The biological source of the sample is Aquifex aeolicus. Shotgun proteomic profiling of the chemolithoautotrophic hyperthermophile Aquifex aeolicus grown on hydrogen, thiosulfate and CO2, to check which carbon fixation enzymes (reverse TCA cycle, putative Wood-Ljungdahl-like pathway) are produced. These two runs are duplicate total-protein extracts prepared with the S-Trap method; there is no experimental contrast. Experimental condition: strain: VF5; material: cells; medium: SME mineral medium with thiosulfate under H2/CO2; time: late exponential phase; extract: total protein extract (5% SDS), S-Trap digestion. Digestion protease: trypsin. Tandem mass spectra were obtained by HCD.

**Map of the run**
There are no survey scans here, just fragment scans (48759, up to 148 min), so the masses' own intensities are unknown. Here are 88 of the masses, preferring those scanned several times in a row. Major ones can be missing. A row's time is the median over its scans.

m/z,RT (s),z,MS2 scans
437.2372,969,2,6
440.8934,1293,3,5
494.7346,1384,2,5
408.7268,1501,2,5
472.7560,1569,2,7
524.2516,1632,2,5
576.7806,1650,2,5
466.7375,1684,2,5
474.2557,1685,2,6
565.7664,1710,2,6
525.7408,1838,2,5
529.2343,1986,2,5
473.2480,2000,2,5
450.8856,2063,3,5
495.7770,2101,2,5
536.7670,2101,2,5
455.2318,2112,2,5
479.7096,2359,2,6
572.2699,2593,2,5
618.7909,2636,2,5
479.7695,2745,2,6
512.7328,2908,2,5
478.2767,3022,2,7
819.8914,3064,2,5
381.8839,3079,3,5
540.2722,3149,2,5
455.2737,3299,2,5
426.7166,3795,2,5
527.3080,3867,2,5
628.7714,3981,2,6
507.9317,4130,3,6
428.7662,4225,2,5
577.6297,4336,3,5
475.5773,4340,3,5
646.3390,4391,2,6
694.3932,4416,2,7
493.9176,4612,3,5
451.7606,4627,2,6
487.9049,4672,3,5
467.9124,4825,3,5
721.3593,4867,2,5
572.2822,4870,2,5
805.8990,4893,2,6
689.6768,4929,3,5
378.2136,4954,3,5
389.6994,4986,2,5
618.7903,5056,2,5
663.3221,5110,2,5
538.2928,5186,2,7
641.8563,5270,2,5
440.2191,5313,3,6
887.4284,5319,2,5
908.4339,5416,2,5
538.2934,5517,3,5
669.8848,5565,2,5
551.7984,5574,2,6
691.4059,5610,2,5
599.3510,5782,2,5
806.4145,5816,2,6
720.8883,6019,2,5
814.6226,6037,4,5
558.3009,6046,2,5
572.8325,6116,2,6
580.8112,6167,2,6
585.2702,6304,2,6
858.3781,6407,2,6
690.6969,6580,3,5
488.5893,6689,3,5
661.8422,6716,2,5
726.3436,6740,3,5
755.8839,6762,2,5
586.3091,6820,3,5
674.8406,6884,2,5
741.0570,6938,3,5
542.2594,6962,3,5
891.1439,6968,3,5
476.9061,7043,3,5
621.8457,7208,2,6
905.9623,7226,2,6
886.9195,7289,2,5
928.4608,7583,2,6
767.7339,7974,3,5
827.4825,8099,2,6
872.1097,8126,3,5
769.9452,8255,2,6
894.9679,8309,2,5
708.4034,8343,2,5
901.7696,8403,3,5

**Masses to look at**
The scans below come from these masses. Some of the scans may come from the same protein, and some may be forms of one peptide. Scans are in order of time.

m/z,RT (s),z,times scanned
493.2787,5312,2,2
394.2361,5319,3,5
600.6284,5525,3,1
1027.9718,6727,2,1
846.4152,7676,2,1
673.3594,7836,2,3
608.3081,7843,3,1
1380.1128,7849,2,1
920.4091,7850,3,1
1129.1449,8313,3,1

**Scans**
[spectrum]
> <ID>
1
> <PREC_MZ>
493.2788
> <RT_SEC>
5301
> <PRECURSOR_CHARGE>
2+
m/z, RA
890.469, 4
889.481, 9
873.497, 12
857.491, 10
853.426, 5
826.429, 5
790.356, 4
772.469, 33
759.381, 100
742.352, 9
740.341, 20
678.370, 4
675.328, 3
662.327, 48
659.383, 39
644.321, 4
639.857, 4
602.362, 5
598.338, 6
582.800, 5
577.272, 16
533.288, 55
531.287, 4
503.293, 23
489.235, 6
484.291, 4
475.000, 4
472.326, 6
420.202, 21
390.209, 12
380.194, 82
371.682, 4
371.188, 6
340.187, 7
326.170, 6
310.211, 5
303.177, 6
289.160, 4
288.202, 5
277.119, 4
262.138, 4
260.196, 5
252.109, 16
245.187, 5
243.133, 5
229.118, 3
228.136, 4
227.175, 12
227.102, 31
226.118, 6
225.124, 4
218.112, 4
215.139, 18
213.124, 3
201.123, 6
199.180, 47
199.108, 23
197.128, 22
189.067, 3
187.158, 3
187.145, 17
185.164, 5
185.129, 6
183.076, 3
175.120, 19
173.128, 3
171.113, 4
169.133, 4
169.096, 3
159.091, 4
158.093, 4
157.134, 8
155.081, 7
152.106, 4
Top candidate: LLPELMNR - almost certain
Fragment ions:
175.120  y1
289.160  y2
420.202  y3
533.288  y4
662.327  y5
759.381  y6
380.194  y6(2+)
227.175  b2
158.093  y1-NH3
644.321  y5-H2O
742.352  y6-NH3
371.188  y6-H2O(2+)
371.682  y6-NH3(2+)
199.180  a2
199.108  internal PE-CO
215.139  internal EL-CO
225.124  internal EL-H2O
227.102  internal PE
243.133  internal EL
340.187  internal LPE

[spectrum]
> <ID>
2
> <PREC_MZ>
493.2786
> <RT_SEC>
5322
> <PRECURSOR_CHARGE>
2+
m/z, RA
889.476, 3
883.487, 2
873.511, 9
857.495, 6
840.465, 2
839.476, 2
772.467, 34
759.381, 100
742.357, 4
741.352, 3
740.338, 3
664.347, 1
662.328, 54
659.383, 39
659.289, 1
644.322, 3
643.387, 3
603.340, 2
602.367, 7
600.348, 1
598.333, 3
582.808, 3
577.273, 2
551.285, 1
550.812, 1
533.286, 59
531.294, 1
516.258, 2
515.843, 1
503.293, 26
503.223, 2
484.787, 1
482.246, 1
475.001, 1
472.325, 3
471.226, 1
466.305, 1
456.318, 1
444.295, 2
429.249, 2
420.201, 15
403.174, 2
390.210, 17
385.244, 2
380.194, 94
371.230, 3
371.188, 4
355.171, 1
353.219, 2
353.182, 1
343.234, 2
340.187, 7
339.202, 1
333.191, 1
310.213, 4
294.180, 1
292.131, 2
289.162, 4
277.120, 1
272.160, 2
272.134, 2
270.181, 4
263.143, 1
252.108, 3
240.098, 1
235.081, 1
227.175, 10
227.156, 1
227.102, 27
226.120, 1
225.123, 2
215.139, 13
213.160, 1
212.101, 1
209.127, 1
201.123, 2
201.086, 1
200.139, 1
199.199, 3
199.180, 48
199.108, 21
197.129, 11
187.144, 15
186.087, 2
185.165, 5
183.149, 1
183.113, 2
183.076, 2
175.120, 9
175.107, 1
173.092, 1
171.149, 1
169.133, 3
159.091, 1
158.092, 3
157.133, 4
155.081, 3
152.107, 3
Same precursor as scan 1 and at about the same time. Shared peaks include that scan's b2, y1, y2, y3, y4, y5, y6 and y6(2+).
Top candidate: LLPELMNR - almost certain
Fragment ions:
175.120  y1
289.162  y2
420.201  y3
533.286  y4
662.328  y5
759.381  y6
380.194  y6(2+)
227.175  b2
158.092  y1-NH3
272.134  y2-NH3
403.174  y3-NH3
516.258  y4-NH3
644.322  y5-H2O
742.357  y6-NH3
371.188  y6-H2O(2+)
199.180  a2
199.108  internal PE-CO
227.102  internal PE
340.187  internal LPE
471.226  internal PELM

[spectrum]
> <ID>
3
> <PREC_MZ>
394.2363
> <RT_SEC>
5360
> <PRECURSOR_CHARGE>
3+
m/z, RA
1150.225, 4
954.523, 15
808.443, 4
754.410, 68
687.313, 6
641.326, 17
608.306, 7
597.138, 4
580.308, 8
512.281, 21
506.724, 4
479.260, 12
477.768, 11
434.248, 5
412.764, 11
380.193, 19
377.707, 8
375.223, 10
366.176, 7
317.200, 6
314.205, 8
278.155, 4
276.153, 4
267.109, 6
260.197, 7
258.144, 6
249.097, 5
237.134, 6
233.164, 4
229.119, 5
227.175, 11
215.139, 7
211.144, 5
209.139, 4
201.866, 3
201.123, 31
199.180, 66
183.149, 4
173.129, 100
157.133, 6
Top candidate: LISILEHVEK - almost certain
Fragment ions:
276.153  y2
375.223  y3
512.281  y4
641.326  y5
754.410  y6
377.707  y6(2+)
434.248  y7(2+)
954.523  y8
477.768  y8(2+)
227.175  b2
314.205  b3
258.144  y2-H2O
199.180  a2
173.129  internal IS-CO
201.123  internal IS
209.139  internal HV-CO
229.119  internal VE
237.134  internal HV
249.097  internal EH-H2O
267.109  internal EH
366.176  internal EHV
380.193  internal LEH
479.260  internal LEHV

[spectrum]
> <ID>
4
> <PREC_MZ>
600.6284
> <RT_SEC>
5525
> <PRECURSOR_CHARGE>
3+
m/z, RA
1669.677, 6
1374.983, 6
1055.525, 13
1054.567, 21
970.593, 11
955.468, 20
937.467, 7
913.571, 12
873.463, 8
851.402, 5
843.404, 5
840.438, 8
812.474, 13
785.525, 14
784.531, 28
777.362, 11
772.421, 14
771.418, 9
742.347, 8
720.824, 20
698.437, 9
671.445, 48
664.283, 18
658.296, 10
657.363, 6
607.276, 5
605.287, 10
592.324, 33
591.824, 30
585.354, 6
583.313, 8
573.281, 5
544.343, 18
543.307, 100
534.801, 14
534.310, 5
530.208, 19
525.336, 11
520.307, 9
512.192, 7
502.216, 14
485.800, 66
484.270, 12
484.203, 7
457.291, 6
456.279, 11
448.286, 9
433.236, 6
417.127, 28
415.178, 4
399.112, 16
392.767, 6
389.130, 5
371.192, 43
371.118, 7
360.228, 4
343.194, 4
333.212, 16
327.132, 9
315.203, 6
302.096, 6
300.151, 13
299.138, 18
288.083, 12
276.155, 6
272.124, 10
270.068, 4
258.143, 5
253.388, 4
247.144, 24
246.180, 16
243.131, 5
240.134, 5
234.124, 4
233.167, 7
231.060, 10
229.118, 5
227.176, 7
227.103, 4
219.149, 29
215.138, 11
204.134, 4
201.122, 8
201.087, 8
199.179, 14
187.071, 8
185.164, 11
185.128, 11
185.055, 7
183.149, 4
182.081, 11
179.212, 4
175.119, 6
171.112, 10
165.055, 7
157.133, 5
Top candidate: VFIIDFDAHHGN[Deamidated]GTQK - more likely than not; or VFIIDFDAHHGNGTQ[Deamidated]K - less likely
The doubt is over which residue is modified.
Fragment ions, taking the likeliest candidate:
433.236  y4
605.287  y6
742.347  y7
664.283  y12(2+)
720.824  y13(2+)
777.362  y14(2+)
247.144  b2
360.228  b3
258.143  y2-NH3
219.149  a2

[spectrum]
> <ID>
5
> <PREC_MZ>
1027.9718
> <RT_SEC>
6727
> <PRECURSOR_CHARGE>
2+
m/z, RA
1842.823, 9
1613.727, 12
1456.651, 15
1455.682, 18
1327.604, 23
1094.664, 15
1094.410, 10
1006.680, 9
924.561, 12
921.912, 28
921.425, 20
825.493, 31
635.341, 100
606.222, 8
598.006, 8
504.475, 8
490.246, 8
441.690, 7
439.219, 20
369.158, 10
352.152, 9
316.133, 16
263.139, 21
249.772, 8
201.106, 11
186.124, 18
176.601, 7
Top candidate: NVPMSAGAGDDEYIPVYEK - highly likely
Fragment ions:
439.219  y3
635.341  y5
1327.604  y11
1455.682  y13
1613.727  y15
921.425  y17(2+)
186.124  a2
263.139  internal VY
316.133  internal PMS

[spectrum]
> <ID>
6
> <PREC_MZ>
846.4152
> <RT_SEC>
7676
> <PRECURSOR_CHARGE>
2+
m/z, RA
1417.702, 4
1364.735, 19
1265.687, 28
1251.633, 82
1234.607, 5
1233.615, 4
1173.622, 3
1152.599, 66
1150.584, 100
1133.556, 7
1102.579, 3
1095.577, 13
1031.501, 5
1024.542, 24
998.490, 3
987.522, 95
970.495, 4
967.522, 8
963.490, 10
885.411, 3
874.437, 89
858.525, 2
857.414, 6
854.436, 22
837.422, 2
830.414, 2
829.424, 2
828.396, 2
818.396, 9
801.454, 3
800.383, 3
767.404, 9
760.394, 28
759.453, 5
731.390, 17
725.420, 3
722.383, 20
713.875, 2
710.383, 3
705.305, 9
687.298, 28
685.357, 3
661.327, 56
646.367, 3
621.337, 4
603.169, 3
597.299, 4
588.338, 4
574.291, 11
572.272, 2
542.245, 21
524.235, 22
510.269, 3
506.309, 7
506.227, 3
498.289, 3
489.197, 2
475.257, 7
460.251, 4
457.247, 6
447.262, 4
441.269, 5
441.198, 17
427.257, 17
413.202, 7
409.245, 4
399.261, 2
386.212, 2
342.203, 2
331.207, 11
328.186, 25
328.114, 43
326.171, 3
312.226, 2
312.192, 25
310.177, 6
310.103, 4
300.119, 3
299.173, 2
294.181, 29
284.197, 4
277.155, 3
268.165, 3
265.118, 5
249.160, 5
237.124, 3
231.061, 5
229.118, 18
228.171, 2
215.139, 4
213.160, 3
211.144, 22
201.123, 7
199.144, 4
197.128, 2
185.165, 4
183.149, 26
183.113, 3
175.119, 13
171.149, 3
Top candidate: DDPLTYLNVSNEGVR - almost certain
Fragment ions:
175.119  y1
331.207  y3
460.251  y4
574.291  y5
661.327  y6
760.394  y7
874.437  y8
987.522  y9
1150.584  y10
1251.633  y11
731.390  y13(2+)
231.061  b2
328.114  b3
441.198  b4
542.245  b5
705.305  b6
818.396  b7
1031.501  b9
857.414  y8-NH3
970.495  y9-NH3
1133.556  y10-NH3
1233.615  y11-H2O
1234.607  y11-NH3
722.383  y13-H2O(2+)
310.103  b3-H2O
524.235  b5-H2O
687.298  b6-H2O
800.383  b7-H2O
300.119  a3
413.202  a4
183.149  internal PL-CO
197.128  internal LT-H2O
211.144  internal PL
215.139  internal LT
237.124  internal TY-CO
249.160  internal YL-CO
265.118  internal TY
277.155  internal YL
294.181  internal PLT-H2O
312.192  internal PLT
326.171  internal DPL
475.257  internal PLTY
588.338  internal PLTYL
Probable co-eluting peptide: EVVVIGAGISGLSTAYR [z=2] - b2 229.118, b3 328.186, b4 427.257, y4 510.269, y5 597.299, y6 710.383, b8 725.420, y7 767.404, y8 854.436, y9 967.522, y10 1024.542, y11 1095.577, y12 1152.599, y13 1265.687

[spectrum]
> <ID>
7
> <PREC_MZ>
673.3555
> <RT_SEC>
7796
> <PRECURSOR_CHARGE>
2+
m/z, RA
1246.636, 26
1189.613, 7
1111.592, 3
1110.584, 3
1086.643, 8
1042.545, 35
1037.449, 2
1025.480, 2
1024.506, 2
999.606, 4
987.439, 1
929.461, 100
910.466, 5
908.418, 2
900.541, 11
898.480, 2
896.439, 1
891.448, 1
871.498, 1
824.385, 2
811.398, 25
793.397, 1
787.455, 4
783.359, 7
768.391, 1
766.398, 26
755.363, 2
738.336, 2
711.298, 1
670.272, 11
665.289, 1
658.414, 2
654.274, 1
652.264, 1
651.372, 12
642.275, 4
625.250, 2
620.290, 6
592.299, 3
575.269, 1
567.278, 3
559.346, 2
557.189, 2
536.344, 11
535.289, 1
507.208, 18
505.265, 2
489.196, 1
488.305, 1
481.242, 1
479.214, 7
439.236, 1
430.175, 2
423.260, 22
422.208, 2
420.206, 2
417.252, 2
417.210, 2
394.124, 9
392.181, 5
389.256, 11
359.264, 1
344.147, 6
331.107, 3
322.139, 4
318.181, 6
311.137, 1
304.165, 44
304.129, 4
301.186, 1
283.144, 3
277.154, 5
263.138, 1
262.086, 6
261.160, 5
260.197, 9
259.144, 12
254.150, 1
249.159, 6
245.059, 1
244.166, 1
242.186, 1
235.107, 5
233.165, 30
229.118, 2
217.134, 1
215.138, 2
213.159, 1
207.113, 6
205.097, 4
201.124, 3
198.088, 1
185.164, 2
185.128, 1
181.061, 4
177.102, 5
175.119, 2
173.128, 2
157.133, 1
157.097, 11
Top candidate: VGFIYDDIYLK - almost certain
Fragment ions:
260.197  y2
423.260  y3
536.344  y4
651.372  y5
766.398  y6
929.461  y7
1042.545  y8
1189.613  y9
1246.636  y10
157.097  b2
304.165  b3
417.252  b4
242.186  y2-H2O
389.256  a4
177.102  internal GF-CO
201.124  internal DI-CO
205.097  internal GF
229.118  internal DI
233.165  internal FI-CO
249.159  internal IY-CO
261.160  internal FI
277.154  internal IY
318.181  internal GFI
344.147  internal DDI
392.181  internal IYD
394.124  internal YDD
481.242  internal GFIY
505.265  internal DIYL
507.208  internal IYDD
Probable co-eluting peptide: YASLVPFFGSEK [z=2] - b2 235.107, b3 322.139, y4 420.206, y5 567.278, y7 811.398, y8 910.466, y10 1110.584

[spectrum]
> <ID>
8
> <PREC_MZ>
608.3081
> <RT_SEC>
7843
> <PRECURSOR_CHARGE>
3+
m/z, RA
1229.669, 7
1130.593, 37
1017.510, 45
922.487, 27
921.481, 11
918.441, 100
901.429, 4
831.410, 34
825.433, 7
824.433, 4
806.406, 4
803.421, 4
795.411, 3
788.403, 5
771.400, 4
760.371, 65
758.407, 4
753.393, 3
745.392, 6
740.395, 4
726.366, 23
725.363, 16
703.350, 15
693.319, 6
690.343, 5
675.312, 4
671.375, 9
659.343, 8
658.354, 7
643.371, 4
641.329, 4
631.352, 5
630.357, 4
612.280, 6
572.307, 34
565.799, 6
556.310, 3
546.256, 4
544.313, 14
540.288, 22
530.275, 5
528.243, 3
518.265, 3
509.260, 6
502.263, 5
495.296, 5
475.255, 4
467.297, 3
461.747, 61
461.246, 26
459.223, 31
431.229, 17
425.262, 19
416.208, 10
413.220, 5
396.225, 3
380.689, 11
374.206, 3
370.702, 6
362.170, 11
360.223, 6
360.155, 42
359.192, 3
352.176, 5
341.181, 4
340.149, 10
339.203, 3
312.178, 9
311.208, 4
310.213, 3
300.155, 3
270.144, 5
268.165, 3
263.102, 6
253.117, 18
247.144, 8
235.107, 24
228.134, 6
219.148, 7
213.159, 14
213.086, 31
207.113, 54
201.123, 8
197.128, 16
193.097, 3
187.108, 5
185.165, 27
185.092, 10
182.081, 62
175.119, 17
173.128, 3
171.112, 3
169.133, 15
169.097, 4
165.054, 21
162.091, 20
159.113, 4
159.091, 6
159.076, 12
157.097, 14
Top candidate: FSPDFVLVSAGYDLHR - almost certain
Fragment ions:
175.119  y1
312.178  y2
425.262  y3
540.288  y4
703.350  y5
352.176  y5(2+)
760.371  y6
380.689  y6(2+)
831.410  y7
416.208  y7(2+)
918.441  y8
1017.510  y9
509.260  y9(2+)
1130.593  y10
565.799  y10(2+)
1229.669  y11
530.275  y14(3+)
235.107  b2
693.319  b6
806.406  b7
675.312  b6-H2O
788.403  b7-H2O
207.113  a2
360.155  internal PDF
362.170  internal DFV
459.223  internal PDFV
475.255  internal DFVL
572.307  internal PDFVL
671.375  internal PDFVLV

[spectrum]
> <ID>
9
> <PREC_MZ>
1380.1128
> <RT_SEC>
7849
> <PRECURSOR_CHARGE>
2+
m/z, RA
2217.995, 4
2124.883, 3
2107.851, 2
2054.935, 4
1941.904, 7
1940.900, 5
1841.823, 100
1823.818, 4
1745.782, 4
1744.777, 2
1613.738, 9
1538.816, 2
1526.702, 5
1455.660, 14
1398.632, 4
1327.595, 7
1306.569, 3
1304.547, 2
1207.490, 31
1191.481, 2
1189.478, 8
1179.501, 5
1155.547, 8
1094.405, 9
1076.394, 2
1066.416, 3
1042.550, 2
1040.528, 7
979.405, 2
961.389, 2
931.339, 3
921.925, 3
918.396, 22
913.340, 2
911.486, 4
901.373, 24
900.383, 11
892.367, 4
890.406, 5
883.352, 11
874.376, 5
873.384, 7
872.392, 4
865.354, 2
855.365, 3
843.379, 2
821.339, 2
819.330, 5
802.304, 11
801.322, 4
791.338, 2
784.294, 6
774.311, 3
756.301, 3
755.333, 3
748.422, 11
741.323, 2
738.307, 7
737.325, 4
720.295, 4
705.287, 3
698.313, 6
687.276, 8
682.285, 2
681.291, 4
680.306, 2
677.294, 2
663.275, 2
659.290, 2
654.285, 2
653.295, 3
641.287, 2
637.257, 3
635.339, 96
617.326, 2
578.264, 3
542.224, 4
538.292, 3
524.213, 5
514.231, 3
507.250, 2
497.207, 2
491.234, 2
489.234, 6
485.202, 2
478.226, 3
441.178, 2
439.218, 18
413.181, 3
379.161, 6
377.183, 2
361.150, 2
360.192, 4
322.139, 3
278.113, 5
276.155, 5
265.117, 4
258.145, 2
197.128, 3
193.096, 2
Against scan 5, this peptide measures about 704.28 Da heavier. Shared peaks include scan 5's y3, y5, y11, y13 and y15.
Top candidate: GYGYTYNVPMSAGAGDDEYIPVYEK - almost certain
Fragment ions:
276.155  y2
439.218  y3
538.292  y4
635.339  y5
748.422  y6
911.486  y7
1040.528  y8
1155.547  y9
1327.595  y11
1398.632  y12
1455.660  y13
1526.702  y14
1613.738  y15
1744.777  y16
1841.823  y17
1940.900  y18
2054.935  y19
2217.995  y20
278.113  b3
441.178  b4
542.224  b5
705.287  b6
819.330  b7
918.396  b8
1304.547  b12
2124.883  b20
258.145  y2-H2O
617.326  y5-H2O
755.333  y14-NH3(2+)
1823.818  y17-H2O
524.213  b5-H2O
687.276  b6-H2O
801.322  b7-H2O
802.304  b7-NH3
900.383  b8-H2O
901.373  b8-NH3
2107.851  b20-NH3
193.096  a2
413.181  a4
514.231  a5
677.294  a6
791.338  a7
890.406  a8
197.128  internal VP
265.117  internal YT
322.139  internal GYT
360.192  internal PVY
361.150  internal TYN-H2O
377.183  internal YNV
379.161  internal TYN
478.226  internal TYNV
485.202  internal YGYT
489.234  internal PVYE
1745.782  y16+i
1941.904  y18+i

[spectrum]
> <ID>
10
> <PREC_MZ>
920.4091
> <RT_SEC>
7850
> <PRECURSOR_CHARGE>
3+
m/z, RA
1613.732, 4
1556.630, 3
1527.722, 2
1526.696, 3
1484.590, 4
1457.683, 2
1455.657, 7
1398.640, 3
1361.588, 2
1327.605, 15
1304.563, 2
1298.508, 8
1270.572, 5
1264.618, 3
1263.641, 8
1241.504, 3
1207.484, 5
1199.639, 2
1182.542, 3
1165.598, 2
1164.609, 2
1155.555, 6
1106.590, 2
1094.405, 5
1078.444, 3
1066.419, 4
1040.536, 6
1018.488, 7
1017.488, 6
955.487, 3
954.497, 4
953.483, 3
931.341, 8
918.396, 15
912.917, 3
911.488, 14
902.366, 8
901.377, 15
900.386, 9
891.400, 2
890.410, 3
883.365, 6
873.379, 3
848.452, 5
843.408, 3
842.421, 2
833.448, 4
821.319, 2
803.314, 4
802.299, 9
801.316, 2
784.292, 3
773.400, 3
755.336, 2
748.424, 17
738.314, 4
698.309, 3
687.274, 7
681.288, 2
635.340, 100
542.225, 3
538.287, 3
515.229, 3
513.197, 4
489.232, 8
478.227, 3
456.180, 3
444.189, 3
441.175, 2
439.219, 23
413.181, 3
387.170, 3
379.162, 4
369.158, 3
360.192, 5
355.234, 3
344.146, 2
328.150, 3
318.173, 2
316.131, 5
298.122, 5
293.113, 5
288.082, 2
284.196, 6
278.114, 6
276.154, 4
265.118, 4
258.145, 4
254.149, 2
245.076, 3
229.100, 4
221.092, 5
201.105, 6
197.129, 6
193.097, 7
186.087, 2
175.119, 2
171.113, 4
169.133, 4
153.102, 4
Same neutral mass as scan 9, at another charge and at about the same time. The peaks in common include scan 9's y7, y8, y9, y11, y12, y13, y14 and y15.
Top candidate: GYGYTYNVPMSAGAGDDEYIPVYEK - almost certain
Fragment ions:
276.154  y2
439.219  y3
538.287  y4
635.340  y5
318.173  y5(2+)
748.424  y6
911.488  y7
1040.536  y8
1155.555  y9
1327.605  y11
1398.640  y12
1455.657  y13
1526.696  y14
1613.732  y15
221.092  b2
278.114  b3
441.175  b4
542.225  b5
918.396  b8
1304.563  b12
1361.588  b13
258.145  y2-H2O
755.336  y14-NH3(2+)
687.274  b6-H2O
801.316  b7-H2O
802.299  b7-NH3
900.386  b8-H2O
901.377  b8-NH3
193.097  a2
413.181  a4
890.410  a8
169.133  internal VP-CO
186.087  internal GAG
197.129  internal VP
201.105  internal PM-CO
229.100  internal PM
245.076  internal DE
265.118  internal YT
288.082  internal GDD
293.113  internal EY
298.122  internal PMS-H2O
316.131  internal PMS
360.192  internal PVY
379.162  internal TYN
387.170  internal PMSA
444.189  internal PMSAG
478.227  internal TYNV
489.232  internal PVYE
515.229  internal PMSAGA

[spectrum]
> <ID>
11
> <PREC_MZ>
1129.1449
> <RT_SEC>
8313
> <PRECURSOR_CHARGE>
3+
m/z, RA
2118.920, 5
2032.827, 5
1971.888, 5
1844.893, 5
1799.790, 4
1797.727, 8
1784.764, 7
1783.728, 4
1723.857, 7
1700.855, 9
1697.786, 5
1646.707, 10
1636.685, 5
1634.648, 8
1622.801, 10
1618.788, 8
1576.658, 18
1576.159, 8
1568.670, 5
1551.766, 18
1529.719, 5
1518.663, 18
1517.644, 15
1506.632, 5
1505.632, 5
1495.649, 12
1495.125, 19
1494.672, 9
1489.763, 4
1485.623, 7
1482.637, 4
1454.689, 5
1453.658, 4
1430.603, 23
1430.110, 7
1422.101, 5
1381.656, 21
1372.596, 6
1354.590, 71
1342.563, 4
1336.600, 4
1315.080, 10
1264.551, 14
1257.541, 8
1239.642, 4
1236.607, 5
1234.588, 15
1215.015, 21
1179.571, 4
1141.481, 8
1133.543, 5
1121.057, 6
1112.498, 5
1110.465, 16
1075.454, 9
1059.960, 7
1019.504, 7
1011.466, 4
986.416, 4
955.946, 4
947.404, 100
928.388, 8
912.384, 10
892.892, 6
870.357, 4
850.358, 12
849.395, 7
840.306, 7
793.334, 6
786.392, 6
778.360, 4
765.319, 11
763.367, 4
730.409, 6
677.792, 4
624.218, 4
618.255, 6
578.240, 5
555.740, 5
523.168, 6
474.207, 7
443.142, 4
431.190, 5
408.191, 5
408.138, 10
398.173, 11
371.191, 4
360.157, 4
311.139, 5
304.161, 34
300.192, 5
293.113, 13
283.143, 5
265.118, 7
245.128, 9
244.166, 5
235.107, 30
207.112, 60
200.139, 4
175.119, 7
Top candidate: SFYEDDTVFYFSTHEYPFYPGTGSEDER - almost certain
Fragment ions:
175.119  y1
304.161  y2
793.334  y7
850.358  y8
947.404  y9
474.207  y9(2+)
1110.465  y10
555.740  y10(2+)
1257.541  y11
1354.590  y12
677.792  y12(2+)
1517.644  y13
1646.707  y14
1783.728  y15
986.416  y17(2+)
2118.920  y18
1059.960  y18(2+)
1141.481  y19(2+)
1215.015  y20(2+)
1264.551  y21(2+)
1315.080  y22(2+)
1372.596  y23(2+)
1430.110  y24(2+)
1576.159  y26(2+)
235.107  b2
398.173  b3
870.357  b14(2+)
1336.600  y12-H2O
1485.623  y25-H2O(2+)
624.218  b5-H2O
840.306  b7-H2O
207.112  a2
245.128  internal PF
265.118  internal YE-CO
283.143  internal FY-CO
293.113  internal YE
311.139  internal FY
408.138  internal YED
408.191  internal YPF
523.168  internal YEDD
1430.603  y24(2+)+i
1576.658  y26(2+)+i

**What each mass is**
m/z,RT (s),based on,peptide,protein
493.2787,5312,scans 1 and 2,LLPELMNR,acuC2
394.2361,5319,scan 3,LISILEHVEK,acuC2
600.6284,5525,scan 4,VFIIDFDAHHGN[Deamidated]GTQK (uncertain),"acuC2, if the peptide is right"
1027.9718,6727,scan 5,NVPMSAGAGDDEYIPVYEK,acuC2
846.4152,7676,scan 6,DDPLTYLNVSNEGVR,acuC2
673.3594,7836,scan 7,VGFIYDDIYLK,acuC2
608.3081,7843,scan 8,FSPDFVLVSAGYDLHR,acuC2
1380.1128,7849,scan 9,GYGYTYNVPMSAGAGDDEYIPVYEK,acuC2
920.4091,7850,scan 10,GYGYTYNVPMSAGAGDDEYIPVYEK,acuC2
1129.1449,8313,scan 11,SFYEDDTVFYFSTHEYPFYPGTGSEDER,acuC2

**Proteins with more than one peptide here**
- Scans 1, 2, 3, 5, 6, 7, 8, 9, 10 and 11: 8 peptides of Acetoin utilization protein (acuC2, O67877). These scans cover residues 4-14, 27-36, 172-199 and 204-267 of its 310 residues. Scan 4 may belong here too.